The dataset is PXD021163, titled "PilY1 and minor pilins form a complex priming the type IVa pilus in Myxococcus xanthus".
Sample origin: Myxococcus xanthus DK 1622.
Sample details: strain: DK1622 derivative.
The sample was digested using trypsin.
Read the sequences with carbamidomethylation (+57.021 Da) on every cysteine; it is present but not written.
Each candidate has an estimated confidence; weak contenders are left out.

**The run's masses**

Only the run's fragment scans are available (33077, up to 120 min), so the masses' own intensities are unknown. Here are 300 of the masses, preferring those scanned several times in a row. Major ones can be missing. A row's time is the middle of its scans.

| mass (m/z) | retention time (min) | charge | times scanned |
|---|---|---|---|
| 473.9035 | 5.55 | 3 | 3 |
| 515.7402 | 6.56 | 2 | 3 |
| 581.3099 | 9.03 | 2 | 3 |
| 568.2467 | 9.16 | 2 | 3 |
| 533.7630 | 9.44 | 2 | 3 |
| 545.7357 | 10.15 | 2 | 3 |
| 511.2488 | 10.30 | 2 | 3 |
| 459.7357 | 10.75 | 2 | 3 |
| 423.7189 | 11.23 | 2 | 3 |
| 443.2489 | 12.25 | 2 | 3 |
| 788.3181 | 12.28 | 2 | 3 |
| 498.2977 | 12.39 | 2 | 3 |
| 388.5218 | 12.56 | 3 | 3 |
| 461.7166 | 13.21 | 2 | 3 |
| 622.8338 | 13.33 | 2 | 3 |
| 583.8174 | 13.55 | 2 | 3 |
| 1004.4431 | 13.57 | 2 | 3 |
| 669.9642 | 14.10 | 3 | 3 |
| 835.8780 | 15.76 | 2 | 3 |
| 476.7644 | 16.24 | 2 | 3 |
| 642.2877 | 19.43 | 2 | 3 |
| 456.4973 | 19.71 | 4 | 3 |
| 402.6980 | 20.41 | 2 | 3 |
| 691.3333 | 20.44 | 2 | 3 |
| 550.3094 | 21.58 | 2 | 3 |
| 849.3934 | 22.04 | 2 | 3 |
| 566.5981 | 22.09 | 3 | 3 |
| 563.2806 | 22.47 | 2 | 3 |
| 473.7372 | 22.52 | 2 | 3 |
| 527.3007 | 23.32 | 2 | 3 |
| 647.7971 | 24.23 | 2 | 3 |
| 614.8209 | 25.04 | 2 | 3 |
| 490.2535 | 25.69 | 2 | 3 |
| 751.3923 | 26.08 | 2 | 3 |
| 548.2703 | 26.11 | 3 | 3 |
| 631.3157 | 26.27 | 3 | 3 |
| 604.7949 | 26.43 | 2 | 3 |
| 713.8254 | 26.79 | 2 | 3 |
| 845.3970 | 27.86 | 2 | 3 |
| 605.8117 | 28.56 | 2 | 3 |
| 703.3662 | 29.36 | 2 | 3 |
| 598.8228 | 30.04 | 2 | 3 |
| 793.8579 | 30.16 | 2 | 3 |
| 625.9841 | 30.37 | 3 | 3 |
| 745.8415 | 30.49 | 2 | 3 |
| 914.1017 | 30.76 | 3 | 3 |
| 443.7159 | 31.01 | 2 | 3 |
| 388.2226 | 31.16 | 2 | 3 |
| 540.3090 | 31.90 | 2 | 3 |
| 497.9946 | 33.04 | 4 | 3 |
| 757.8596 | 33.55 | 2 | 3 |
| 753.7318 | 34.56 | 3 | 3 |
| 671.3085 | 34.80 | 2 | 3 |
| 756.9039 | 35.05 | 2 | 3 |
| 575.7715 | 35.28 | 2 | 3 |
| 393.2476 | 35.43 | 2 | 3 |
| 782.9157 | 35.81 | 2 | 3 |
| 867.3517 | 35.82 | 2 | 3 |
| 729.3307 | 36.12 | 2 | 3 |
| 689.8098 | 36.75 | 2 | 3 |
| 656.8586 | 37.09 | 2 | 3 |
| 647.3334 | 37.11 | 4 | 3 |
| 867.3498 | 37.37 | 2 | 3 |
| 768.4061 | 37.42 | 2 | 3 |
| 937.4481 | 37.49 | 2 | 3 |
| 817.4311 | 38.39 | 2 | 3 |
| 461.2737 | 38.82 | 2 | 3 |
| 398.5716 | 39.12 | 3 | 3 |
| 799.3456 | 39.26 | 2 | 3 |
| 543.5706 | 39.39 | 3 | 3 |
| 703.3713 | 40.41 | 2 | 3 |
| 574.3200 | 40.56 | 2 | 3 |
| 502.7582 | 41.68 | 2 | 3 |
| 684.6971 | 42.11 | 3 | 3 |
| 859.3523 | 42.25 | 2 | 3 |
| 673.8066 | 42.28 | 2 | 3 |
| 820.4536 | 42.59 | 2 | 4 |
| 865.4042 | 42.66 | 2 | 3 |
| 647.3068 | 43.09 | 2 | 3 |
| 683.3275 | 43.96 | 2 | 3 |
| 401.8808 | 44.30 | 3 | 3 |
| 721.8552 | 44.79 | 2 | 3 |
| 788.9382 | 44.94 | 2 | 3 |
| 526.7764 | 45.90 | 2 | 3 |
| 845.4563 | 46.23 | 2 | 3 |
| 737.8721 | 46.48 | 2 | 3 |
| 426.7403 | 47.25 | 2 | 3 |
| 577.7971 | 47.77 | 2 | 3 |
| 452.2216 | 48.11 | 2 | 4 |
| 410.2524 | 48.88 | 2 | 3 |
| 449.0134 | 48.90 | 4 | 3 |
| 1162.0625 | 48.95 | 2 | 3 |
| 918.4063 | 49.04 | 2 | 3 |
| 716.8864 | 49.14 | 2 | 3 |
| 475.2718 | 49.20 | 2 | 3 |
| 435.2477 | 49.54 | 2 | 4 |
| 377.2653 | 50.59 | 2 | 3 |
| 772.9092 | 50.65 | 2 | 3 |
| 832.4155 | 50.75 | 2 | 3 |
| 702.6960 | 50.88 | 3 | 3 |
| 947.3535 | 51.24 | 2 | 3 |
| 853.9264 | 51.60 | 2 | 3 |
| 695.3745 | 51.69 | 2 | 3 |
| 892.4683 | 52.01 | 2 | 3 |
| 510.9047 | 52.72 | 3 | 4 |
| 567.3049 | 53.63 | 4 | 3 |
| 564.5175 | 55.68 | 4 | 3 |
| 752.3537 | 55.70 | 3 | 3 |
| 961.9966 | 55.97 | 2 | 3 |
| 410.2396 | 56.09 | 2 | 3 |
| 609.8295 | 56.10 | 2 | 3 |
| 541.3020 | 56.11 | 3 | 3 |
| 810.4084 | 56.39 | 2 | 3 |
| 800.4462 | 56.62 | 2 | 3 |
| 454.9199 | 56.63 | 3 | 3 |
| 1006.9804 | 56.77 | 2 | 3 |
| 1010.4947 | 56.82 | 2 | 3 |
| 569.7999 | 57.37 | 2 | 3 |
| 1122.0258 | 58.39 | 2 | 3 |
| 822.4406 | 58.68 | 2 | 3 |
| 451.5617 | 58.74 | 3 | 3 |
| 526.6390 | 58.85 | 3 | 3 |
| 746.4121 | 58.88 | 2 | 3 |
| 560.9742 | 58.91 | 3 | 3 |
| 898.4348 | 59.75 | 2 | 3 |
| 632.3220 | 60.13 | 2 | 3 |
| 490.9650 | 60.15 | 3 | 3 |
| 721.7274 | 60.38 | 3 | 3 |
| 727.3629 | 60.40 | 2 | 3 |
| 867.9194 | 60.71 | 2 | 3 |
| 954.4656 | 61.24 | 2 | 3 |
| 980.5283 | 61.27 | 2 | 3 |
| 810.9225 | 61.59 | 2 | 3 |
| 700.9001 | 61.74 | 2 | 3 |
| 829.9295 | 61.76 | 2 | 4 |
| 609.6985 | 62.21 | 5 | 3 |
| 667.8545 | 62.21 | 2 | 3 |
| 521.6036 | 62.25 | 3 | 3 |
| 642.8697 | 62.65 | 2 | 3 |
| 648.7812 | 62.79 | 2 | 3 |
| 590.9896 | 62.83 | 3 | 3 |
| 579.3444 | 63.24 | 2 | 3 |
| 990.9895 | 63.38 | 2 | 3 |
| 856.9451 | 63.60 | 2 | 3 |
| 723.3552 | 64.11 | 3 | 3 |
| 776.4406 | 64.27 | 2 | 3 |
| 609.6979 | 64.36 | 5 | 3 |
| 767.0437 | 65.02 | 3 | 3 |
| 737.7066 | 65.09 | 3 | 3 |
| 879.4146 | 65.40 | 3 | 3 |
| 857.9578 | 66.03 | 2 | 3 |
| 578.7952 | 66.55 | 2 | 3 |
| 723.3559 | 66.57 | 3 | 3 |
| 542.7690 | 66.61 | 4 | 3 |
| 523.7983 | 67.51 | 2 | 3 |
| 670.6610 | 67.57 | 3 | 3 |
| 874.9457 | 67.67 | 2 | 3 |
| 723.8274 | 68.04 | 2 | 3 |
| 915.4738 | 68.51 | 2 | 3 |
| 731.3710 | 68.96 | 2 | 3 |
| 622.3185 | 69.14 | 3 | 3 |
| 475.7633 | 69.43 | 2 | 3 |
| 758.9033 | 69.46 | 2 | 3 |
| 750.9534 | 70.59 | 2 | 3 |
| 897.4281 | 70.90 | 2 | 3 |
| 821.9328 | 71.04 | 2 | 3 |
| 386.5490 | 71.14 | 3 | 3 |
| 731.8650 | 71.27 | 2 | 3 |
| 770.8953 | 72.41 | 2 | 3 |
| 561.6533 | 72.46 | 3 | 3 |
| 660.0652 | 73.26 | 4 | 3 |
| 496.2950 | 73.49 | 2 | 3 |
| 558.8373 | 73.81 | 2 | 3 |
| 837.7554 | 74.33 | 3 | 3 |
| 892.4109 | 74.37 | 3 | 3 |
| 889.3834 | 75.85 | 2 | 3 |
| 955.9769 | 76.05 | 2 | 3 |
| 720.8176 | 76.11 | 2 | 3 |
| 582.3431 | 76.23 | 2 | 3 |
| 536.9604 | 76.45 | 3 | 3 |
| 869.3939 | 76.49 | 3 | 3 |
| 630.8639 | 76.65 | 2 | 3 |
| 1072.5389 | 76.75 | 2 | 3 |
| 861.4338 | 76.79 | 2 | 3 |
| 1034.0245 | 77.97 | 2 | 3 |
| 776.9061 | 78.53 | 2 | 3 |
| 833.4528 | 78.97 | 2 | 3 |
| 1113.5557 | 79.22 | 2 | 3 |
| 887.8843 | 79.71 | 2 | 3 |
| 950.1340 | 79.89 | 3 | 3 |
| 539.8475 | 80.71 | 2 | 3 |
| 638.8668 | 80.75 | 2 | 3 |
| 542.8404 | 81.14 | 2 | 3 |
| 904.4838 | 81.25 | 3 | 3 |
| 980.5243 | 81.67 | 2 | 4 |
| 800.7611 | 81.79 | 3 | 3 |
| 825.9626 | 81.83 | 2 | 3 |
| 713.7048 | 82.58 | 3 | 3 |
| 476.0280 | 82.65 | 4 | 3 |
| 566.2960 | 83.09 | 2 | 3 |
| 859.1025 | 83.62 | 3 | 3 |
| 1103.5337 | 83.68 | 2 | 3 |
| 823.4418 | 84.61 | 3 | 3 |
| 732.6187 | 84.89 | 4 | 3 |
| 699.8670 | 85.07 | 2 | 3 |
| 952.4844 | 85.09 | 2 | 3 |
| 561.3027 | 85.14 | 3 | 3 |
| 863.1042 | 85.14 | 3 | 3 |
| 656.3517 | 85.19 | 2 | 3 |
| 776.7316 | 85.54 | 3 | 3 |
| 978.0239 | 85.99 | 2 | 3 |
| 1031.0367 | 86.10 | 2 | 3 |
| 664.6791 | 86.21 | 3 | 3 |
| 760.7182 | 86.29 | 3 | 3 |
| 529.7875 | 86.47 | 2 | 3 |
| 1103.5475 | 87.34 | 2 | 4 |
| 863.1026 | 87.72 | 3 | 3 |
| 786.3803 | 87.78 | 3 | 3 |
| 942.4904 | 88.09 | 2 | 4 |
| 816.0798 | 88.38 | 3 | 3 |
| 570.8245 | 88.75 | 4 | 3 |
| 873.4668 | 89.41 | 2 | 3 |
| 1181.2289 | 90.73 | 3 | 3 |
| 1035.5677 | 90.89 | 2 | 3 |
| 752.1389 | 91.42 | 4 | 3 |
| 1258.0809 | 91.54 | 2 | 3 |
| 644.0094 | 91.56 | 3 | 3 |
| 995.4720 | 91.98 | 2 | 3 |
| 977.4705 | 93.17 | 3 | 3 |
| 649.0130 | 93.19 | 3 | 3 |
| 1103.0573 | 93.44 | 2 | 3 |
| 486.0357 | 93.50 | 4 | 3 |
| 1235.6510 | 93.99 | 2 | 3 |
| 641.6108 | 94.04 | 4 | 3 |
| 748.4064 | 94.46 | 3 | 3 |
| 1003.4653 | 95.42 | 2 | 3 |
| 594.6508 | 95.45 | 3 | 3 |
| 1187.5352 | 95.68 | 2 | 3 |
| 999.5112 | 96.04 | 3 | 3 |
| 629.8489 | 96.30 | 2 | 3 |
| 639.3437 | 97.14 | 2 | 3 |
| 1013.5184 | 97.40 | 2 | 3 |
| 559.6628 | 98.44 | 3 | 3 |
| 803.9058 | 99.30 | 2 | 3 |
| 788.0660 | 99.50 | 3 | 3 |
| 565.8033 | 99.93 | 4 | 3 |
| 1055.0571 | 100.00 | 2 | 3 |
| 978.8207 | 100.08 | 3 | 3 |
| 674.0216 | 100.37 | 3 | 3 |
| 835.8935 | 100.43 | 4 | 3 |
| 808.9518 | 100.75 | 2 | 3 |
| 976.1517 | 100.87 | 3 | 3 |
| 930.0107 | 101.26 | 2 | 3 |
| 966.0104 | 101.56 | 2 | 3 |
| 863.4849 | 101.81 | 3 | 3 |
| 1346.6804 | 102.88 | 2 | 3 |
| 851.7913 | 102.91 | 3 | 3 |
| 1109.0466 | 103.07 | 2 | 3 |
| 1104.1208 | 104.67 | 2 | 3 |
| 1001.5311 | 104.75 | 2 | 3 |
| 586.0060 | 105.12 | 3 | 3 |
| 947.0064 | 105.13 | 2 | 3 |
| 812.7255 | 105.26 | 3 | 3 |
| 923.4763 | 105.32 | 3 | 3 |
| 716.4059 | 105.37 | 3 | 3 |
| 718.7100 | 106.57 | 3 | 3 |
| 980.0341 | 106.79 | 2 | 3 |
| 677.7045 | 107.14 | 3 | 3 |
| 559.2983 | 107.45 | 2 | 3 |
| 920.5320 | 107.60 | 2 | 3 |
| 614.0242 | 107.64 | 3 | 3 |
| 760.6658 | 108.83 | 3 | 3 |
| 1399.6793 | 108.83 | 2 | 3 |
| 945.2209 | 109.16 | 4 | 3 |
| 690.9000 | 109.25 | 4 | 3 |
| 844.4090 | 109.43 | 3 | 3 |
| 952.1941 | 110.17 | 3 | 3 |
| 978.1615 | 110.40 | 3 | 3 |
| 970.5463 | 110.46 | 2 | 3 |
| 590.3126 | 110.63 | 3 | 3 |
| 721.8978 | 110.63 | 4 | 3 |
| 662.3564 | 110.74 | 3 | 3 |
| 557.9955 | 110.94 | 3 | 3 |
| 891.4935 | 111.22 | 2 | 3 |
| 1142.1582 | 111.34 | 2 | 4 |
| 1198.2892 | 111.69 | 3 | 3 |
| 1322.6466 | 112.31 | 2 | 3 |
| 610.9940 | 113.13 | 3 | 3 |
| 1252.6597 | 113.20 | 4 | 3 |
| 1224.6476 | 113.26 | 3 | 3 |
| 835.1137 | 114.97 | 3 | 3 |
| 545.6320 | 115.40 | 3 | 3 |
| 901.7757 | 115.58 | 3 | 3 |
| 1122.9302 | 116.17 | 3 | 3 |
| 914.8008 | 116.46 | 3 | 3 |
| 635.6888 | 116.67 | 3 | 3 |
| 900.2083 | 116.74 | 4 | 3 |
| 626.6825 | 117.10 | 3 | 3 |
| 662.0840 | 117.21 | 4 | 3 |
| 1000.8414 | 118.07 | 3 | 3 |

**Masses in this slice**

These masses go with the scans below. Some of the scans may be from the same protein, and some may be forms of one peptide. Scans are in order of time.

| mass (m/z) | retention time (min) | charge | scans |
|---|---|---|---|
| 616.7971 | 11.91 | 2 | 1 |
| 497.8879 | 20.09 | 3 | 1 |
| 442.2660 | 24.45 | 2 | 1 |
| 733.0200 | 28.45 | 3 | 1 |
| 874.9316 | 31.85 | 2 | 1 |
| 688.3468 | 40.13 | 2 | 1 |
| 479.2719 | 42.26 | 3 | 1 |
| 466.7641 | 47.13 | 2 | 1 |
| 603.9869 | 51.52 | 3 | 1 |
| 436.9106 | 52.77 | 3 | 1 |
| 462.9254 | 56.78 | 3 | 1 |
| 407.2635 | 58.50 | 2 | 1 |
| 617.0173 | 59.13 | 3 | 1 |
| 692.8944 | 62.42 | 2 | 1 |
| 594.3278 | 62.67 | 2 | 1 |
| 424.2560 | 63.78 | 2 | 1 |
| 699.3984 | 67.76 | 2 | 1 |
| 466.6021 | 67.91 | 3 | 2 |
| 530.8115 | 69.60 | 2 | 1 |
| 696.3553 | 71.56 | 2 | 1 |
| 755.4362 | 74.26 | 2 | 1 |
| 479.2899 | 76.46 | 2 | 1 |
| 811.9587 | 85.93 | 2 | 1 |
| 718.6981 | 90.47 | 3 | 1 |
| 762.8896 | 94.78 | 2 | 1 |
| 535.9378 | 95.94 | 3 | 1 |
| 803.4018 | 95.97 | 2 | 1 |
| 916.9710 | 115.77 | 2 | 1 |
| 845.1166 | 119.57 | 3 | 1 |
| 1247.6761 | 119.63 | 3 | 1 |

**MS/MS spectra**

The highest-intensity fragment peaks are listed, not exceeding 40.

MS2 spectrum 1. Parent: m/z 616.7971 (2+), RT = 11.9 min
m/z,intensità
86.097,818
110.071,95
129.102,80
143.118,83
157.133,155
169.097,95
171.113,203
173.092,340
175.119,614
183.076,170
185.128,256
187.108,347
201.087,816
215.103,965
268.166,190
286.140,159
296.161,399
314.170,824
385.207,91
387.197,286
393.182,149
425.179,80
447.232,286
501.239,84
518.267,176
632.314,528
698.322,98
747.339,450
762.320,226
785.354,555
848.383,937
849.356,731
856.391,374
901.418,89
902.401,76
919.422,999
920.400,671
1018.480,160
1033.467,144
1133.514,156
Labelled peaks: 175.119 [y1 +R] | 447.232 [y4 +GQS] | 518.267 [y5 +A] | 632.314 [y6 +N] | 747.339 [y7 +D] | 848.383 [y8 +T] | 919.422 [y9 +A] | 1018.480 [y10 +V] | 1133.514 [y11 +D] | 215.103 [b2 +VD] | 314.170 [b3 +V] | 385.207 [b4 +A] | 501.239 [y5-NH3] | 901.418 [y9-H2O] | 902.401 [y9-NH3] | 296.161 [b3-H2O] | 187.108 [a2] | 143.118 [internal VA-CO] | 171.113 [internal VA] | 173.092 [internal AT] | 286.140 [internal DVA]
Assignment: VDVATDNAGQSR
Confidence: near certain
Probable co-eluting peptide: EALASM(ox)GGNPDR, 2+, precursor 617.28. Ions: 201.087 [b2] | 387.197 [y3] | 762.320 [y7] | 849.356 [y8] | 1033.467 [y10]

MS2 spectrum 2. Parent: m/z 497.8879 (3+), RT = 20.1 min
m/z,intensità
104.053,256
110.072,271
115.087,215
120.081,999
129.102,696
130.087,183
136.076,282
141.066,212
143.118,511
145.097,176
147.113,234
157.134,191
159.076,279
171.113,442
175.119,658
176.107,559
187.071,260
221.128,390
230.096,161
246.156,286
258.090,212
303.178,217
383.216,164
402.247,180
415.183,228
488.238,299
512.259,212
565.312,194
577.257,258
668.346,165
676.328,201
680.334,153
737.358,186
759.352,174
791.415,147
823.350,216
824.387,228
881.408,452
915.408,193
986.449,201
Labelled peaks: 175.119 [y1 +R] | 246.156 [y2 +A] | 383.216 [y3 +H] | 512.259 [y4 +E] | 668.346 [y6 +GV] | 915.408 [y8 +SC] | 986.449 [y9 +A] | 415.183 [y11+++ +PC] | 221.128 [a2] | 110.072 [immonium H] | 120.081 [immonium F]
Assignment: FTPCASCGVEHAR
Confidence: near certain
Probable co-eluting peptide: LGSGDYVAGR, 2+, precursor 497.75. Ions: 171.113 [b2] | 303.178 [y3] | 402.247 [y4] | 565.312 [y5] | 680.334 [y6] | 737.358 [y7] | 824.387 [y8] | 881.408 [y9]

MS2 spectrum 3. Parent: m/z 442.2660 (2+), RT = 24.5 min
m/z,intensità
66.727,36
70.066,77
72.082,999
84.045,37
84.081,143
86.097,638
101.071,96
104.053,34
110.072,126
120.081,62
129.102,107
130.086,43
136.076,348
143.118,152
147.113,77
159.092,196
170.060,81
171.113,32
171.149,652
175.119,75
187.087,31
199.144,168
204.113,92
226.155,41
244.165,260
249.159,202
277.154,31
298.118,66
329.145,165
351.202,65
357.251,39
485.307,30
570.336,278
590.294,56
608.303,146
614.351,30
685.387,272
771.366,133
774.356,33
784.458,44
Labelled peaks: 147.113 [y1 +K] | 244.165 [y2 +P] | 357.251 [y3 +L] | 485.307 [y4 +Q] | 614.351 [y5 +E] | 685.387 [y6 +A] | 784.458 [y7 +V] | 199.144 [b2 +VV] | 129.102 [y1-H2O] | 130.086 [y1-NH3] | 226.155 [y2-H2O] | 171.149 [a2] | 143.118 [internal VA-CO] | 171.113 [internal VA] | 329.145 [internal AEQ] | 70.066 [immonium P] | 72.082 [immonium V] | 84.045 [immonium E-H2O] | 84.081 [immonium K-NH3] | 86.097 [immonium L/I] | 101.071 [immonium Q]
Assignment: VVAEQLPK
Confidence: near certain

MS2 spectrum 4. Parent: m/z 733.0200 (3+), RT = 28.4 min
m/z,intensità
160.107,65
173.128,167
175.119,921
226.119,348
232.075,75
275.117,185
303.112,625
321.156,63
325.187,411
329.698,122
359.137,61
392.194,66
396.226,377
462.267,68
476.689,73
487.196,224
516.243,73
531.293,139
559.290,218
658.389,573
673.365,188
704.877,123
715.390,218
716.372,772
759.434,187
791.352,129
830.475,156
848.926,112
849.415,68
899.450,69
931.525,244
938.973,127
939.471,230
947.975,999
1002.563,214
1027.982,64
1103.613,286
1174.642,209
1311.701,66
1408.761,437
Labelled peaks: 175.119 [y1 +R] | 462.267 [y4 +TSV] | 658.389 [y6 +PV] | 329.698 [y6++] | 759.434 [y7 +T] | 830.475 [y8 +A] | 931.525 [y9 +T] | 1002.563 [y10 +A] | 1103.613 [y11 +T] | 1174.642 [y12 +A] | 1311.701 [y13 +H] | 1408.761 [y14 +P] | 704.877 [y14++] | 848.926 [y16++ +CQ] | 899.450 [y17++ +T] | 947.975 [y18++ +P] | 1027.982 [y19++ +C] | 303.112 [b3 +AAC] | 938.973 [y18-H2O++] | 939.471 [y18-NH3++] | 275.117 [a3] | 226.119 [internal QP] | 232.075 [internal AC] | 359.137 [internal CPT] | 487.196 [internal PTCQ]
Assignment: AACPTCQPHATATATPVTSVR
Confidence: near certain

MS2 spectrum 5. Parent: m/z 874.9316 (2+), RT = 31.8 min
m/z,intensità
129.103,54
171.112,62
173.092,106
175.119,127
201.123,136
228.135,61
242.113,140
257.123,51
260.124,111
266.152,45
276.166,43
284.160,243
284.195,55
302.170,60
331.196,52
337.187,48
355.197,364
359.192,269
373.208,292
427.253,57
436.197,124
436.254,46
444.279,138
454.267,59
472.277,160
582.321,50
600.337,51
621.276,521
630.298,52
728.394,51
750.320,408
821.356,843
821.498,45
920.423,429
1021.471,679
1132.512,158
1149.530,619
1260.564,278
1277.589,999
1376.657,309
Labelled peaks: 175.119 [y1 +R] | 276.166 [y2 +T] | 436.197 [y3 +C] | 621.276 [y5 +GQ] | 750.320 [y6 +E] | 821.356 [y7 +A] | 920.423 [y8 +V] | 1021.471 [y9 +T] | 1149.530 [y10 +Q] | 1277.589 [y11 +Q] | 1376.657 [y12 +V] | 201.123 [b2 +LS] | 302.170 [b3 +T] | 373.208 [b4 +A] | 472.277 [b5 +V] | 600.337 [b6 +Q] | 728.394 [b7 +Q] | 1132.512 [y10-NH3] | 1260.564 [y11-NH3] | 630.298 [y11-H2O++] | 284.160 [b3-H2O] | 355.197 [b4-H2O] | 454.267 [b5-H2O] | 582.321 [b6-H2O] | 444.279 [a5] | 171.112 [internal AV] | 173.092 [internal TA] | 228.135 [internal VQ] | 242.113 [internal STA-H2O] | 257.123 [internal QQ] | 260.124 [internal STA] | 359.192 [internal STAV]
Assignment: LSTAVQQTVAEGQCTR
Confidence: near certain

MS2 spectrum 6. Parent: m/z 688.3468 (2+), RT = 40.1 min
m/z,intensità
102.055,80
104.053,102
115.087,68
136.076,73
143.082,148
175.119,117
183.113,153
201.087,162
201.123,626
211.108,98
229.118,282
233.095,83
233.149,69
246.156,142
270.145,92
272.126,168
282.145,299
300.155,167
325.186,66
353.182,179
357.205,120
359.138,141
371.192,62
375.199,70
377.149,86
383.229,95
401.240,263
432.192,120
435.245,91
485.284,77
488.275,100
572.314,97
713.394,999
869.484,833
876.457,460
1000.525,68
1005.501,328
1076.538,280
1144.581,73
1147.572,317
Labelled peaks: 175.119 [y1 +R] | 246.156 [y2 +A] | 375.199 [y3 +E] | 713.394 [y6 +PQI] | 357.205 [y6++] | 876.457 [y7 +Y] | 1005.501 [y8 +E] | 1076.538 [y9 +A] | 1147.572 [y10 +A] | 229.118 [b2 +EV] | 300.155 [b3 +A] | 371.192 [b4 +A] | 211.108 [b2-H2O] | 282.145 [b3-H2O] | 353.182 [b4-H2O] | 102.055 [a1] | 201.123 [a2] | 115.087 [internal AA-CO] | 143.082 [internal AA] | 201.087 [internal AE] | 272.126 [internal AAE] | 136.076 [immonium Y]
Assignment: EVAAEYPQIEAR
Confidence: near certain

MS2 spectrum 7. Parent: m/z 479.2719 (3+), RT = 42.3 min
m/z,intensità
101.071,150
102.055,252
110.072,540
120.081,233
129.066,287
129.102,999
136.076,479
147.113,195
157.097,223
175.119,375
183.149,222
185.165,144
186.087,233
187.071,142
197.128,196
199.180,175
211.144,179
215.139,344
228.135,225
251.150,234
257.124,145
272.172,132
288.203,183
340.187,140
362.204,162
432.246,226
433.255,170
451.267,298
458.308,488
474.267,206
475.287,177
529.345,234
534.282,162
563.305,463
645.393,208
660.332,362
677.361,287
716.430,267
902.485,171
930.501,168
Labelled peaks: 175.119 [y1 +R] | 288.203 [y2 +L] | 458.308 [y4 +GI] | 529.345 [y5 +A] | 930.501 [y9] | 534.282 [y10++ +H] | 157.097 [b2 +GV] | 129.102 [a2] | 102.055 [immonium E] | 110.072 [immonium H]
Assignment: GVLVHASNEAGILR
Confidence: near certain

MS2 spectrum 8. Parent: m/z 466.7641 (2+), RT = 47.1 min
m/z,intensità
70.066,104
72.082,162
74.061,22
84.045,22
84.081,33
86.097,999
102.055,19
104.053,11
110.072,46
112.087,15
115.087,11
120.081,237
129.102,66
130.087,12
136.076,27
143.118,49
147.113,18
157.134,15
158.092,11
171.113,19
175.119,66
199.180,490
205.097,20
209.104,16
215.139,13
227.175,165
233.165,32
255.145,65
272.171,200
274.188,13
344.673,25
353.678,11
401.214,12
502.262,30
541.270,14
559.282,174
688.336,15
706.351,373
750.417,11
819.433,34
Labelled peaks: 175.119 [y1 +R] | 272.171 [y2 +P] | 401.214 [y3 +E] | 502.262 [y4 +T] | 559.282 [y5 +G] | 706.351 [y6 +F] | 353.678 [y6++] | 819.433 [y7 +L] | 227.175 [b2 +LL] | 158.092 [y1-NH3] | 255.145 [y2-NH3] | 541.270 [y5-H2O] | 688.336 [y6-H2O] | 344.673 [y6-H2O++] | 199.180 [a2] | 205.097 [internal FG] | 70.066 [immonium P] | 74.061 [immonium T] | 84.045 [immonium E-H2O] | 86.097 [immonium L/I] | 102.055 [immonium E] | 112.087 [immonium R-NH3] | 120.081 [immonium F]
Assignment: LLFGTEPR
Confidence: near certain

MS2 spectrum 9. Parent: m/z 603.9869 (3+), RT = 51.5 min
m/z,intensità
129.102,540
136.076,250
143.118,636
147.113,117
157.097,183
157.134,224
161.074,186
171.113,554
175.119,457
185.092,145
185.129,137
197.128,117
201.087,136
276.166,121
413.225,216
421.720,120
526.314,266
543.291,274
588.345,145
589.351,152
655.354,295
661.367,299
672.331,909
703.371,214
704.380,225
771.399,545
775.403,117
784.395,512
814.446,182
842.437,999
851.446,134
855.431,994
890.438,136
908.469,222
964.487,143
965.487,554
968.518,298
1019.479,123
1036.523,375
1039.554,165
Labelled peaks: 175.119 [y1 +R] | 276.166 [y2 +T] | 413.225 [y3 +H] | 526.314 [y4 +I] | 655.354 [y5 +E] | 784.395 [y6 +E] | 855.431 [y7 +A] | 968.518 [y8 +I] | 1039.554 [y9 +A] | 543.291 [b5] | 672.331 [b6 +E] | 771.399 [b7 +V] | 842.437 [b8 +A] | 421.720 [b8++] | 814.446 [a8] | 143.118 [internal VA-CO] | 157.134 [internal AI-CO] | 171.113 [internal VA] | 185.129 [internal AI] | 201.087 [internal AE]
Assignment: RGTLDEVAIAEEIHTR
Confidence: near certain

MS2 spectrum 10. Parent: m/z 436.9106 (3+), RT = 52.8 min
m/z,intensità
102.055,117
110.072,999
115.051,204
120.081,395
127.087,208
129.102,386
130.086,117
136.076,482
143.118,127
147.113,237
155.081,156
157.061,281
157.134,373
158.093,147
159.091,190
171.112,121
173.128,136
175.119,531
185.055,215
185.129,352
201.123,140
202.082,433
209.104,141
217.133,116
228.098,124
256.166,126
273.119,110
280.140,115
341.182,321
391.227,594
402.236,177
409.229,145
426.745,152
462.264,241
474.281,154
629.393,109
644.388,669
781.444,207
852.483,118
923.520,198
Labelled peaks: 175.119 [y1 +R] | 474.281 [y3 +WL] | 644.388 [y5 +GL] | 781.444 [y6 +H] | 391.227 [y6++] | 852.483 [y7 +A] | 426.745 [y7++] | 923.520 [y8 +A] | 462.264 [y8++] | 202.082 [b2 +SN] | 273.119 [b3 +A] | 158.093 [y1-NH3] | 185.055 [b2-NH3] | 143.118 [internal GL-CO] | 157.134 [internal AI-CO] | 171.112 [internal GL] | 185.129 [internal AI] | 209.104 [internal AH] | 256.166 [internal AIA] | 280.140 [internal AAH] | 110.072 [immonium H] | 159.091 [immonium W]
Assignment: SNAIAAHGLWLR
Confidence: near certain

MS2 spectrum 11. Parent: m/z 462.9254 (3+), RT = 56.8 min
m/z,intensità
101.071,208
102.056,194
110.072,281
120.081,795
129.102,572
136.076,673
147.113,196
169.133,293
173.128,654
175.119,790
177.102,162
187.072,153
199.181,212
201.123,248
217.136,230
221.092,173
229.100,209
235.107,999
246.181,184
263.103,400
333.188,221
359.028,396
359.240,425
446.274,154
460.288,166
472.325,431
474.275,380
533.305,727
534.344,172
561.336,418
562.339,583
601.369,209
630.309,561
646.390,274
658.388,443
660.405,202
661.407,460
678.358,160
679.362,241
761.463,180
Labelled peaks: 175.119 [y1 +R] | 359.240 [y3 +AL] | 472.325 [y4 +L] | 601.369 [y5 +E] | 658.388 [y6 +G] | 630.309 [b6] | 102.056 [immonium E]
Assignment: KGDTLDVGELALR
Confidence: near certain

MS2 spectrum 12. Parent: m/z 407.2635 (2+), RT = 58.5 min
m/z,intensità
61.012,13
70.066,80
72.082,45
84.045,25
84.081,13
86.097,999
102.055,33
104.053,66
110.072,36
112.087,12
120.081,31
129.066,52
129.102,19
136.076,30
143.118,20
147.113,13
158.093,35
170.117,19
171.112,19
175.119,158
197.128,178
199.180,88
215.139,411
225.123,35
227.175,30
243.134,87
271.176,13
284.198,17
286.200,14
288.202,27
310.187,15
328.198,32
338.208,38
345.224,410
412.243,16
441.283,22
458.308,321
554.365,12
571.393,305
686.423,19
Labelled peaks: 175.119 [y1 +R] | 288.202 [y2 +L] | 345.224 [y3 +G] | 458.308 [y4 +L] | 571.393 [y5 +L] | 286.200 [y5++] | 243.134 [b2 +EI] | 158.093 [y1-NH3] | 271.176 [y2-NH3] | 328.198 [y3-NH3] | 441.283 [y4-NH3] | 554.365 [y5-NH3] | 225.123 [b2-H2O] | 338.208 [b3-H2O] | 102.055 [a1] | 215.139 [a2] | 143.118 [internal LG-CO] | 171.112 [internal LG] | 199.180 [internal IL-CO] | 227.175 [internal IL] | 284.198 [internal LLG] | 84.045 [immonium E-H2O] | 86.097 [immonium L/I] | 112.087 [immonium R-NH3]
Assignment: EILLGLR
Confidence: near certain

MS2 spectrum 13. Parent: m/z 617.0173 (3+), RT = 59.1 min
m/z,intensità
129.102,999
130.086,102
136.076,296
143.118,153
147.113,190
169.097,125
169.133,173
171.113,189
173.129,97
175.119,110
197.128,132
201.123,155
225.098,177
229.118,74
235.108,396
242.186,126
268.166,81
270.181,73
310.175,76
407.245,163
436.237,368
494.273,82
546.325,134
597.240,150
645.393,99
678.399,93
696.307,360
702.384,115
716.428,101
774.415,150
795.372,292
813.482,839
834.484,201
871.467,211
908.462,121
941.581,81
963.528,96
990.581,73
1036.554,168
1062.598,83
Labelled peaks: 147.113 [y1 +K] | 546.325 [y6] | 645.393 [y7 +V] | 716.428 [y8 +A] | 813.482 [y9 +P] | 407.245 [y9++] | 941.581 [y10 +K] | 225.098 [b2 +HS] | 597.240 [b5 +WDA] | 696.307 [b6 +V] | 795.372 [b7 +V] | 908.462 [b8 +L] | 1036.554 [b9 +K] | 129.102 [y1-H2O] | 130.086 [y1-NH3] | 242.186 [y2-H2O] | 268.166 [internal PAV] | 270.181 [internal AVV]
Assignment: HSWDAVVLKPAVSAGALK
Confidence: near certain

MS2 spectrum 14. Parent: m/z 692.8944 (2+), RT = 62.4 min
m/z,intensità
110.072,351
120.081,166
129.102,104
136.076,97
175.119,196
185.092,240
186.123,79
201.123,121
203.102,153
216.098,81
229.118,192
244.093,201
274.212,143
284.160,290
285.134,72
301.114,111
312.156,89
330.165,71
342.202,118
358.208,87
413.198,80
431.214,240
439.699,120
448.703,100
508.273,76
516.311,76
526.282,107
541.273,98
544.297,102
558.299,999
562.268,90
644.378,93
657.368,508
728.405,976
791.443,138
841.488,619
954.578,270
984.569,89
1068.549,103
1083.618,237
Labelled peaks: 175.119 [y1 +R] | 558.299 [y5] | 657.368 [y6 +V] | 841.488 [y8 +LA] | 954.578 [y9 +L] | 1083.618 [y10 +E] | 203.102 [b2 +TT] | 431.214 [b4 +VE] | 544.297 [b5 +L] | 541.273 [y5-NH3] | 185.092 [b2-H2O] | 284.160 [b3-H2O] | 413.198 [b4-H2O] | 526.282 [b5-H2O] | 201.123 [internal TV] | 229.118 [internal VE] | 312.156 [internal TVE-H2O] | 330.165 [internal TVE] | 342.202 [internal VEL]
Assignment: TTVELLAVPTANR
Confidence: near certain

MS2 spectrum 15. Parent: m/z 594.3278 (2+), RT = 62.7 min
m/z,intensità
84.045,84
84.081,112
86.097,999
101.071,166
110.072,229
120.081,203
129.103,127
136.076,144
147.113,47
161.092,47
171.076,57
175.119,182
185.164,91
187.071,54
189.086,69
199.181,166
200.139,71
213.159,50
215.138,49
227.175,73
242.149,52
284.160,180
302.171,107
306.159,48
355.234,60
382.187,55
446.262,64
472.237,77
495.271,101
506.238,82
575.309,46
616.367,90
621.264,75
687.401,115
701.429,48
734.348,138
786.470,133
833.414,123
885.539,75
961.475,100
Labelled peaks: 175.119 [y1 +R] | 306.159 [y2 +M] | 506.238 [y4 +AE] | 621.264 [y5 +D] | 734.348 [y6 +L] | 833.414 [y7 +V] | 961.475 [y8 +Q] | 227.175 [b2 +IL] | 355.234 [b3 +Q] | 472.237 [y8-H2O++] | 199.181 [a2] | 185.164 [internal VL-CO] | 187.071 [internal DA] | 213.159 [internal VL] | 242.149 [internal LQ] | 84.045 [immonium E-H2O] | 86.097 [immonium L/I] | 101.071 [immonium Q]
Assignment: ILQVLDAEMR
Confidence: near certain
Probable co-eluting peptide: STIVVAGIGIEK, 2+, precursor 593.86. Ions: 147.113 [y1] | 189.086 [b2] | 302.171 [b3] | 446.262 [y4] | 616.367 [y6] | 687.401 [y7] | 786.470 [y8] | 885.539 [y9]

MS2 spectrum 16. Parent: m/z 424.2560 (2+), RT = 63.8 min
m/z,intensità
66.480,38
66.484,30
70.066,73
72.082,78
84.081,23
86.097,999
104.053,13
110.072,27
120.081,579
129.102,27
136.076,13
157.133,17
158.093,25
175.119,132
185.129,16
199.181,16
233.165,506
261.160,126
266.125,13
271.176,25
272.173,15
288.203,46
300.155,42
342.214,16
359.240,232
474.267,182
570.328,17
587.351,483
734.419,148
Labelled peaks: 175.119 [y1 +R] | 288.203 [y2 +I] | 359.240 [y3 +A] | 474.267 [y4 +D] | 587.351 [y5 +L] | 734.419 [y6 +F] | 261.160 [b2 +LF] | 158.093 [y1-NH3] | 271.176 [y2-NH3] | 342.214 [y3-NH3] | 570.328 [y5-NH3] | 233.165 [a2] | 157.133 [internal AI-CO] | 185.129 [internal AI] | 300.155 [internal LDA] | 86.097 [immonium L/I] | 120.081 [immonium F]
Assignment: LFLDAIR
Confidence: very likely

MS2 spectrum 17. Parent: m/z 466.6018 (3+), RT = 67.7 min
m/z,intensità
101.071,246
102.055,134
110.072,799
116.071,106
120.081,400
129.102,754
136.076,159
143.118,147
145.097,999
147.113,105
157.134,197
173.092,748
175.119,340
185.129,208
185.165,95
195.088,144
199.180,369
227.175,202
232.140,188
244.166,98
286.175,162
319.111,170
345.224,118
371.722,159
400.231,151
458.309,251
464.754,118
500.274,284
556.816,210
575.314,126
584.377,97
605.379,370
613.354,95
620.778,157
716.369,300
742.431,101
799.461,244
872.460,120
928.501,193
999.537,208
Labelled peaks: 175.119 [y1 +R] | 232.140 [y2 +G] | 345.224 [y3 +I] | 458.309 [y4 +L] | 605.379 [y5 +F] | 742.431 [y6 +H] | 371.722 [y6++] | 799.461 [y7 +G] | 400.231 [y7++] | 928.501 [y8 +E] | 464.754 [y8++] | 999.537 [y9 +A] | 500.274 [y9++] | 556.816 [y10++ +L] | 613.354 [y11++ +L] | 173.092 [b2 +TA] | 286.175 [b3 +L] | 145.097 [a2] | 157.134 [internal AL-CO] | 185.129 [internal AL] | 195.088 [internal GH] | 199.180 [internal LL-CO] | 227.175 [internal LL] | 102.055 [immonium E] | 110.072 [immonium H] | 120.081 [immonium F]
Assignment: TALLAEGHFLIGR
Confidence: near certain

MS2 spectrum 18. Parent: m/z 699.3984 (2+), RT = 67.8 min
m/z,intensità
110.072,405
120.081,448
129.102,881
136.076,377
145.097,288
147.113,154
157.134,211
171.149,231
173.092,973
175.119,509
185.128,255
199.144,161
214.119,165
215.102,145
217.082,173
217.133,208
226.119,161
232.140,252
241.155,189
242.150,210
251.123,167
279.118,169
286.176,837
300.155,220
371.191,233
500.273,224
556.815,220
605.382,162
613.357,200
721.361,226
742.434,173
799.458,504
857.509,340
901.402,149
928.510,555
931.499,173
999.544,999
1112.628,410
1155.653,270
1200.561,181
Same neutral mass as scan 17, at another charge and at about the same time. Recurring here: that scan's y2, y5, y6, y7, y9, y9++, y10++ and y11++.
Labelled peaks: 175.119 [y1 +R] | 232.140 [y2 +G] | 605.382 [y5 +FLI] | 742.434 [y6 +H] | 799.458 [y7 +G] | 999.544 [y9 +AE] | 500.273 [y9++] | 1112.628 [y10 +L] | 556.815 [y10++] | 613.357 [y11++ +L] | 173.092 [b2 +TA] | 286.176 [b3 +L] | 145.097 [a2] | 157.134 [internal AL-CO] | 185.128 [internal AL] | 371.191 [internal LAEG] | 110.072 [immonium H] | 120.081 [immonium F]
Assignment: TALLAEGHFLIGR
Confidence: near certain

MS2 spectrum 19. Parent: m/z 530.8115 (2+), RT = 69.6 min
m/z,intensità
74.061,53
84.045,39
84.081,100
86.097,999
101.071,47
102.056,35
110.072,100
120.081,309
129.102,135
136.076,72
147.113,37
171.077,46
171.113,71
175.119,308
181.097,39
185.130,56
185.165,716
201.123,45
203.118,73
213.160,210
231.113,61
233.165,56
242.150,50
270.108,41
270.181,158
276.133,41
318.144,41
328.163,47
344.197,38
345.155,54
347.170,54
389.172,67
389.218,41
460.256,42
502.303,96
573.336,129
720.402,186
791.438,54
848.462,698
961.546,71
Labelled peaks: 175.119 [y1 +R] | 389.218 [y3 +VD] | 502.303 [y4 +L] | 573.336 [y5 +A] | 720.402 [y6 +F] | 791.438 [y7 +A] | 848.462 [y8 +G] | 961.546 [y9 +L] | 213.160 [b2 +VL] | 270.181 [b3 +G] | 185.165 [a2] | 171.113 [internal LG] | 185.130 [internal AL] | 242.150 [internal LGA] | 276.133 [internal GAF] | 347.170 [internal GAFA] | 86.097 [immonium L/I] | 120.081 [immonium F]
Assignment: VLGAFALVDR
Confidence: near certain

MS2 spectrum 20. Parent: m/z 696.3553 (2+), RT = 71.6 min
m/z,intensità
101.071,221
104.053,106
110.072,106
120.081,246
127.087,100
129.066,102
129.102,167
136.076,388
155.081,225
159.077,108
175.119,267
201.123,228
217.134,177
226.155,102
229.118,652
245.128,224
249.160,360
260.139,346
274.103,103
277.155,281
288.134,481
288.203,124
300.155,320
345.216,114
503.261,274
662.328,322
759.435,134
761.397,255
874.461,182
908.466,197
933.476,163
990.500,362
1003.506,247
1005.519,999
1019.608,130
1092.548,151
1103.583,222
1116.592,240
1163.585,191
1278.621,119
Labelled peaks: 175.119 [y1 +R] | 288.203 [y2 +L] | 662.328 [y5 +MNE] | 761.397 [y6 +V] | 908.466 [y7 +F] | 1005.519 [y8 +P] | 503.261 [y8++] | 1092.548 [y9 +S] | 1163.585 [y10 +A] | 1278.621 [y11 +D] | 229.118 [b2 +ID] | 300.155 [b3 +A] | 201.123 [a2] | 159.077 [internal AS] | 217.134 [internal PF-CO] | 245.128 [internal PF] | 274.103 [internal DAS] | 104.053 [immonium M] | 120.081 [immonium F]
Assignment: IDASPFVMNELR
Confidence: near certain
Probable co-eluting peptide: YLIEDAELTIGR, 2+, precursor 696.87. Ions: 277.155 [b2] | 759.435 [y7] | 874.461 [y8] | 1003.506 [y9] | 1116.592 [y10]

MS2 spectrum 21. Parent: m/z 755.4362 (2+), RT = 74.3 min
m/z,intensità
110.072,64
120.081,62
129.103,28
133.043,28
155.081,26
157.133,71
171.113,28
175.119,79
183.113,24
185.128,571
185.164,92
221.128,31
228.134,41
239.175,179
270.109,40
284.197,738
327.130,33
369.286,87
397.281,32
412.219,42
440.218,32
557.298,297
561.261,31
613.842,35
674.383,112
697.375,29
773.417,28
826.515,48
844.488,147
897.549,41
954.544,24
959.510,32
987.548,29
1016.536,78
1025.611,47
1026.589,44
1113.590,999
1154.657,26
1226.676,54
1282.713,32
Labelled peaks: 175.119 [y1 +R] | 674.383 [y6] | 844.488 [y8 +GI] | 959.510 [y9 +D] | 1016.536 [y10 +G] | 1113.590 [y11 +P] | 557.298 [y11++] | 1226.676 [y12 +I] | 613.842 [y12++] | 185.128 [b2 +IA] | 284.197 [b3 +V] | 397.281 [b4 +I] | 157.133 [a2] | 369.286 [a4] | 155.081 [internal PG] | 171.113 [internal AV] | 228.134 [internal GIG] | 270.109 [internal PGD] | 327.130 [internal PGDG]
Assignment: IAVIPGDGIGIEVTR
Confidence: near certain

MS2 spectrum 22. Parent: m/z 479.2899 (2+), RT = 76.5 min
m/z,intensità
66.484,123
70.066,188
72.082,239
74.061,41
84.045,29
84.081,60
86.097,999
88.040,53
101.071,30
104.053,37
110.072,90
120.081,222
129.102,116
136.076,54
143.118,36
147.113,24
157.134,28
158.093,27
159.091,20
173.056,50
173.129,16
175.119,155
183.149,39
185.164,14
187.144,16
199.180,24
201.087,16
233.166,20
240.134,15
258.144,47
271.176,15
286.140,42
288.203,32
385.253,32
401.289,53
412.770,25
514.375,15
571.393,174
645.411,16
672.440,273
Labelled peaks: 175.119 [y1 +R] | 288.203 [y2 +L] | 401.289 [y3 +L] | 514.375 [y4 +L] | 571.393 [y5 +G] | 672.440 [y6 +T] | 173.056 [b2 +DG] | 286.140 [b3 +L] | 158.093 [y1-NH3] | 271.176 [y2-NH3] | 412.770 [y8-H2O++] | 88.040 [a1] | 258.144 [a3] | 74.061 [immonium T] | 86.097 [immonium L/I]
Assignment: DGLTGLLLR
Confidence: near certain

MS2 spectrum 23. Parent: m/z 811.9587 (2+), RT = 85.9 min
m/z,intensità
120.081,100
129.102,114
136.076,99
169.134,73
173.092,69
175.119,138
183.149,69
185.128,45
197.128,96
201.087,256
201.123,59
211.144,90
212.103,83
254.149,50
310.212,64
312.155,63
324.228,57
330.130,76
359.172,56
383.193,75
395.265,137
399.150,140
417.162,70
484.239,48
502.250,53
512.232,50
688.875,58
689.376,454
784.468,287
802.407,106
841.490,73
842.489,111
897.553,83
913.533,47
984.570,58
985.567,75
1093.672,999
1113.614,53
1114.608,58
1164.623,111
Labelled peaks: 175.119 [y1 +R] | 784.468 [y8] | 897.553 [y9 +L] | 1093.672 [y11 +PV] | 201.087 [b2 +AE] | 330.130 [b3 +E] | 417.162 [b4 +S] | 399.150 [b4-H2O] | 512.232 [b5-H2O] | 173.092 [a2] | 169.134 [internal PV-CO] | 183.149 [internal LP-CO] | 185.128 [internal LA] | 197.128 [internal PV] | 201.123 [internal SL] | 211.144 [internal LP] | 310.212 [internal LPV] | 324.228 [internal LPL] | 395.265 [internal LPLA]
Assignment: AEESLPVLPLAVTGAR
Confidence: very likely

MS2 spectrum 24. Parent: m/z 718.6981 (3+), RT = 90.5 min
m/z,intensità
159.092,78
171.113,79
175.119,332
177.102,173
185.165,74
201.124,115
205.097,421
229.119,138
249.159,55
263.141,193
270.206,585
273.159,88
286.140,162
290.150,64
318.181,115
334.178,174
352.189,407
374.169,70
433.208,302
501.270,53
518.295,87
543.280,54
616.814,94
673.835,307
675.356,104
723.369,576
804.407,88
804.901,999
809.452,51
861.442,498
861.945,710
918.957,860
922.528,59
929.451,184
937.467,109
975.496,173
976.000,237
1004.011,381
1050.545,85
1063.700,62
Labelled peaks: 175.119 [y1 +R] | 929.451 [y8] | 543.280 [y9++ +R] | 616.814 [y10++ +F] | 673.835 [y11++ +N] | 723.369 [y12++ +V] | 804.901 [y13++ +Y] | 861.442 [y14++ +L] | 918.957 [y15++ +D] | 975.496 [y16++ +L] | 1004.011 [y17++ +G] | 205.097 [b2 +FG] | 318.181 [b3 +L] | 433.208 [b4 +D] | 177.102 [a2] | 171.113 [internal GL] | 201.124 [internal LD-CO] | 229.119 [internal LD] | 263.141 [internal YV] | 286.140 [internal GLD] | 861.945 [y14++ 13C] | 976.000 [y16++ 13C]
Assignment: FGLDLYVNFRPCSPLAER
Confidence: near certain

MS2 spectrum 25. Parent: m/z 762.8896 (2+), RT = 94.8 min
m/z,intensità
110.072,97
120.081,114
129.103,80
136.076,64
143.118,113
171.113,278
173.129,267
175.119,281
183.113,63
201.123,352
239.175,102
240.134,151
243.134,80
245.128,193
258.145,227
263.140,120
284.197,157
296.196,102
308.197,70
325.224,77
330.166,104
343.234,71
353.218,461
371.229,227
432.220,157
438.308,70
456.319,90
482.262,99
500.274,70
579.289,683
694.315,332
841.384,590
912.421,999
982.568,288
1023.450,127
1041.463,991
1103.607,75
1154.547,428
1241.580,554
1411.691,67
Labelled peaks: 175.119 [y1 +R] | 432.220 [y4 +GAE] | 579.289 [y5 +F] | 694.315 [y6 +D] | 841.384 [y7 +F] | 912.421 [y8 +A] | 1041.463 [y9 +E] | 1154.547 [y10 +L] | 1241.580 [y11 +S] | 1411.691 [y13 +GL] | 171.113 [b2 +LG] | 284.197 [b3 +L] | 371.229 [b4 +S] | 1023.450 [y9-H2O] | 353.218 [b4-H2O] | 143.118 [a2] | 343.234 [a4] | 173.129 [internal LS-CO] | 183.113 [internal LS-H2O] | 201.123 [internal LS] | 240.134 [internal GLS-H2O] | 243.134 [internal LE] | 258.145 [internal GLS] | 330.166 [internal SLE] | 120.081 [immonium F]
Assignment: LGLSLEAFDFGAER
Confidence: near certain

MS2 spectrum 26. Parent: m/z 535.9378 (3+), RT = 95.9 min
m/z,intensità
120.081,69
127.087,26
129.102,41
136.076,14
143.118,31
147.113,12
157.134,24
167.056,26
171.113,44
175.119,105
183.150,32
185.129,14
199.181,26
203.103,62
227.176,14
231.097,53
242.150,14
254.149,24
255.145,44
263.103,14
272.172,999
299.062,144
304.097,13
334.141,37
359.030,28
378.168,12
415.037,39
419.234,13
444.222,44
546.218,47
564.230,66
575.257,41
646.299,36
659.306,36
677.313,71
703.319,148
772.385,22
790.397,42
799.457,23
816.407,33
Labelled peaks: 175.119 [y1 +R] | 272.172 [y2 +P] | 444.222 [y4 +GD] | 575.257 [y5 +M] | 646.299 [y6 +A] | 703.319 [y7 +G] | 816.407 [y8 +L] | 231.097 [b2 +TE] | 378.168 [b3 +F] | 564.230 [b5 +DA] | 677.313 [b6 +I] | 790.397 [b7 +L] | 255.145 [y2-NH3] | 546.218 [b5-H2O] | 659.306 [b6-H2O] | 772.385 [b7-H2O] | 203.103 [a2] | 143.118 [internal LG-CO] | 157.134 [internal AI-CO] | 171.113 [internal LG] | 185.129 [internal AI] | 199.181 [internal IL-CO] | 227.176 [internal IL] | 242.150 [internal LGA] | 263.103 [internal FD] | 304.097 [internal MGD] | 334.141 [internal FDA] | 120.081 [immonium F]
Assignment: TEFDAILLGAMGDPR
Confidence: near certain

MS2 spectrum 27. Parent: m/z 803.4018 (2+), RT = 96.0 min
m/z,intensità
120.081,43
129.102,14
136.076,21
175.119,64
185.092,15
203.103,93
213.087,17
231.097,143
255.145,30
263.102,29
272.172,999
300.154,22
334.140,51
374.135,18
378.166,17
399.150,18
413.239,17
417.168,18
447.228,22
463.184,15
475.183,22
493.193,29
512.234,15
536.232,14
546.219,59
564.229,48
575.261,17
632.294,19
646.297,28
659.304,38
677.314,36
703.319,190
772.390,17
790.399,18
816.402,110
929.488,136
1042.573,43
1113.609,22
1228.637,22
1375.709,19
Same neutral mass as scan 26, at another charge and at about the same time. Recurring here: that scan's b6, b7, y1, y2, y5, y6, y7 and y8.
Labelled peaks: 175.119 [y1 +R] | 272.172 [y2 +P] | 575.261 [y5 +MGD] | 646.297 [y6 +A] | 703.319 [y7 +G] | 816.402 [y8 +L] | 929.488 [y9 +L] | 1042.573 [y10 +I] | 1113.609 [y11 +A] | 1228.637 [y12 +D] | 1375.709 [y13 +F] | 231.097 [b2 +TE] | 378.166 [b3 +F] | 493.193 [b4 +D] | 564.229 [b5 +A] | 677.314 [b6 +I] | 790.399 [b7 +L] | 255.145 [y2-NH3] | 213.087 [b2-H2O] | 475.183 [b4-H2O] | 546.219 [b5-H2O] | 659.304 [b6-H2O] | 772.390 [b7-H2O] | 203.103 [a2] | 536.232 [a5] | 263.102 [internal FD] | 300.154 [internal DAI] | 334.140 [internal FDA] | 413.239 [internal DAIL] | 463.184 [internal EFDA] | 120.081 [immonium F]
Assignment: TEFDAILLGAMGDPR
Confidence: near certain

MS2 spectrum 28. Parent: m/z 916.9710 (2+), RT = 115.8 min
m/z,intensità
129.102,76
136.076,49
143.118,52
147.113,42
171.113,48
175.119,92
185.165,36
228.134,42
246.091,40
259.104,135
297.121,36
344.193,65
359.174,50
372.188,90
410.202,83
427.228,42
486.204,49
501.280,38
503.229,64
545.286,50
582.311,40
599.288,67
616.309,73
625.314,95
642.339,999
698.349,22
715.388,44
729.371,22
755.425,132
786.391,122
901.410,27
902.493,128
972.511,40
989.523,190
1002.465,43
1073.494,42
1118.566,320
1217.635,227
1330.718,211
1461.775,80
Labelled peaks: 175.119 [y1 +R] | 545.286 [y4 +PCL] | 642.339 [y5 +P] | 755.425 [y6 +I] | 902.493 [y7 +F] | 989.523 [y8 +S] | 1118.566 [y9 +E] | 1217.635 [y10 +V] | 1330.718 [y11 +L] | 259.104 [b3 +SGN] | 372.188 [b4 +L] | 503.229 [b5 +M] | 616.309 [b6 +L] | 715.388 [b7 +V] | 625.314 [y5-NH3] | 486.204 [b5-NH3] | 599.288 [b6-NH3] | 698.349 [b7-NH3] | 344.193 [a4] | 228.134 [internal NL] | 359.174 [internal NLM]
Assignment: SGNLMLVESFIPPCLR
Confidence: near certain

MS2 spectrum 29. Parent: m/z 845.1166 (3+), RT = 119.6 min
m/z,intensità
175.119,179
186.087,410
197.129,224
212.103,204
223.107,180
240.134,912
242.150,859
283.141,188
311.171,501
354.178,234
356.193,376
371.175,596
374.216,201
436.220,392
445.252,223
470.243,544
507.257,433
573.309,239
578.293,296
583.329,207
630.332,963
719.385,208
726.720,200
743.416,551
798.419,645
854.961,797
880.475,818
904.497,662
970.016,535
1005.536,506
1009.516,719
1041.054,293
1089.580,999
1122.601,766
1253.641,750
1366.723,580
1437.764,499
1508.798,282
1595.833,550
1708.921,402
Labelled peaks: 175.119 [y1 +R] | 374.216 [y4 +GAA] | 445.252 [y5 +A] | 573.309 [y6 +Q] | 630.332 [y7 +G] | 743.416 [y8 +L] | 880.475 [y9 +H] | 1009.516 [y10 +E] | 1122.601 [y11 +L] | 1253.641 [y12 +M] | 1366.723 [y13 +L] | 1437.764 [y14 +A] | 719.385 [y14++] | 1508.798 [y15 +A] | 1595.833 [y16 +S] | 798.419 [y16++] | 1708.921 [y17 +L] | 854.961 [y17++] | 904.497 [y18++ +V] | 970.016 [y19++ +M] | 1005.536 [y20++ +A] | 1041.054 [y21++ +A] | 1089.580 [y22++ +P] | 242.150 [b3 +GLA] | 356.193 [b4 +N] | 436.220 [b5-NH3] | 507.257 [b6-NH3] | 578.293 [b7-NH3] | 186.087 [internal AN] | 212.103 [internal NP] | 240.134 [internal PAA] | 283.141 [internal ANP] | 354.178 [internal ANPA] | 371.175 [internal PAAM] | 470.243 [internal PAAMV] | 583.329 [internal PAAMVL]
Assignment: GLANPAAMVLSAALMLEHLGQAGAAR
Confidence: near certain

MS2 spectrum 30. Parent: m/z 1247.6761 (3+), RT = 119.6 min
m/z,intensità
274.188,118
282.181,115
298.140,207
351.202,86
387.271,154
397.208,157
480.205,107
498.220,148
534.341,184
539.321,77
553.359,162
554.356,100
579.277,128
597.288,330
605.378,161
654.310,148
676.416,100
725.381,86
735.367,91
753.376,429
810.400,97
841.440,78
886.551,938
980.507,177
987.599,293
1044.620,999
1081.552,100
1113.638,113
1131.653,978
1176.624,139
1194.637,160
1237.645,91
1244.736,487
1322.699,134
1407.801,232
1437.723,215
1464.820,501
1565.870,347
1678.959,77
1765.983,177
Labelled peaks: 274.188 [y2 +VR] | 387.271 [y3 +I] | 534.341 [y4 +F] | 605.378 [y5 +A] | 676.416 [y6 +A] | 886.551 [y8 +PL] | 987.599 [y9 +T] | 1044.620 [y10 +G] | 1131.653 [y11 +S] | 1244.736 [y12 +L] | 1407.801 [y13 +Y] | 1464.820 [y14 +G] | 1565.870 [y15 +T] | 1678.959 [y16 +L] | 1765.983 [y17 +S] | 298.140 [b3 +EAP] | 498.220 [b5 +EA] | 597.288 [b6 +V] | 654.310 [b7 +G] | 753.376 [b8 +V] | 810.400 [b9 +G] | 980.507 [b11 +GL] | 1081.552 [b12 +T] | 1194.637 [b13 +L] | 1322.699 [b15 +GA] | 1437.723 [b16 +D] | 1113.638 [y11-H2O] | 480.205 [b5-H2O] | 579.277 [b6-H2O] | 735.367 [b8-H2O] | 1176.624 [b13-H2O] | 725.381 [a8] | 282.181 [internal PLA] | 397.208 [internal PEAV] | 539.321 [internal PLASAV]
Assignment: EAPEAVGVGGLTLGADPLASAVSLTGYLSGTPLAAFIVR
Confidence: near certain

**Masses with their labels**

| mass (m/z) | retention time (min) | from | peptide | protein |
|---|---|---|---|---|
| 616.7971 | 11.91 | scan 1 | VDVATDNAGQSR | ATP-grasp domain-containing protein (Q1DDX7) |
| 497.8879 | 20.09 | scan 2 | FTPCASCGVEHAR | Protein kinase domain-containing protein (Q1CWC0) |
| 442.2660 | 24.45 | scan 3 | VVAEQLPK | Type VI secretion system-associated protein (Q1D310) |
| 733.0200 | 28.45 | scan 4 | AACPTCQPHATATATPVTSVR | Protein kinase domain-containing protein (Q1CWC0) |
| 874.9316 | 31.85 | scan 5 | LSTAVQQTVAEGQCTR | 3-isopropylmalate dehydrogenase (Q1DCT3) |
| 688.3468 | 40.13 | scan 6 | EVAAEYPQIEAR | 3-isopropylmalate dehydrogenase (Q1DCT3) |
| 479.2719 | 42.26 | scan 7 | GVLVHASNEAGILR | Protein kinase domain-containing protein (Q1CWC0) |
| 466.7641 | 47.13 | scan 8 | LLFGTEPR | Type VI secretion system-associated protein (Q1D310) |
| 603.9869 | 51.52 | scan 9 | RGTLDEVAIAEEIHTR | 3-isopropylmalate dehydrogenase (Q1DCT3) |
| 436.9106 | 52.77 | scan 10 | SNAIAAHGLWLR | 3-isopropylmalate dehydrogenase (Q1DCT3) |
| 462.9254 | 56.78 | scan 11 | KGDTLDVGELALR | ATP-grasp domain-containing protein (Q1DDX7) |
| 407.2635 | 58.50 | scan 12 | EILLGLR | 3-isopropylmalate dehydrogenase (Q1DCT3) |
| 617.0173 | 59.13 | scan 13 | HSWDAVVLKPAVSAGALK | ATP-grasp domain-containing protein (Q1DDX7) |
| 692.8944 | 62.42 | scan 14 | TTVELLAVPTANR | Type VI secretion system-associated protein (Q1D310) |
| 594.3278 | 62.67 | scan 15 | ILQVLDAEMR | 3-isopropylmalate dehydrogenase (Q1DCT3) |
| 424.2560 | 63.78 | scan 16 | LFLDAIR | pyrE |
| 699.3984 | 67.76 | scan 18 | TALLAEGHFLIGR | pyrE |
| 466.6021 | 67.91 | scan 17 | TALLAEGHFLIGR | pyrE |
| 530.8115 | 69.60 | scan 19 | VLGAFALVDR | pyrE |
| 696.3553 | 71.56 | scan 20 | IDASPFVMNELR | Type VI secretion system-associated protein (Q1D310) |
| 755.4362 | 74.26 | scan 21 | IAVIPGDGIGIEVTR | 3-isopropylmalate dehydrogenase (Q1DCT3) |
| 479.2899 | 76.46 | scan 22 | DGLTGLLLR | Response regulator/GGDEF domain protein (Q1CVV3) |
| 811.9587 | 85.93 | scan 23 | AEESLPVLPLAVTGAR | Response regulator/GGDEF domain protein (Q1CVV3) |
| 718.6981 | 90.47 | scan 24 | FGLDLYVNFRPCSPLAER | 3-isopropylmalate dehydrogenase (Q1DCT3) |
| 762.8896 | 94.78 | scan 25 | LGLSLEAFDFGAER | 3-isopropylmalate dehydrogenase (Q1DCT3) |
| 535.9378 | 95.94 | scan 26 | TEFDAILLGAMGDPR | 3-isopropylmalate dehydrogenase (Q1DCT3) |
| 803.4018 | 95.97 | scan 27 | TEFDAILLGAMGDPR | 3-isopropylmalate dehydrogenase (Q1DCT3) |
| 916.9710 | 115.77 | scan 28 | SGNLMLVESFIPPCLR | Type VI secretion system-associated protein (Q1D310) |
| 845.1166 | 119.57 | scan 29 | GLANPAAMVLSAALMLEHLGQAGAAR | 3-isopropylmalate dehydrogenase (Q1DCT3) |
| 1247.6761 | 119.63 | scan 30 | EAPEAVGVGGLTLGADPLASAVSLTGYLSGTPLAAFIVR | pyrE |

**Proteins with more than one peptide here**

- Scans 1, 11 and 13: 3 peptides of ATP-grasp domain-containing protein (MXAN_0885, Q1DDX7). These scans cover residues 139-169 and 268-279 of its 310 residues.
- Scans 2, 4 and 7: 3 peptides of Protein kinase domain-containing protein (MXAN_7190, Q1CWC0). These scans cover residues 316-349 and 362-375 of its 642 residues.
- Scans 3, 8, 14, 20 and 28: 5 peptides of Type VI secretion system-associated protein (MXAN_4802, Q1D310). These scans cover residues 157-164, 180-207, 363-370 and 443-455 of its 455 residues.
- Scans 5, 6, 9, 10, 12, 15, 21, 24, 25, 26, 27 and 29: 11 peptides of 3-isopropylmalate dehydrogenase (MXAN_1283, Q1DCT3). These scans cover residues 4-18, 23-46, 64-78, 87-111, 145-160, 188-199, 203-214, 286-311 and 313-328 of its 356 residues.
- Scans 16, 17, 18, 19 and 30: 4 peptides of Orotate phosphoribosyltransferase (pyrE, Q1D3H4). These scans cover residues 43-62, 64-102 and 153-162 of its 188 residues.
- Scans 22 and 23: 2 peptides of Response regulator/GGDEF domain protein (MXAN_7362, Q1CVV3). These scans cover residues 327-342 and 515-523 of its 673 residues.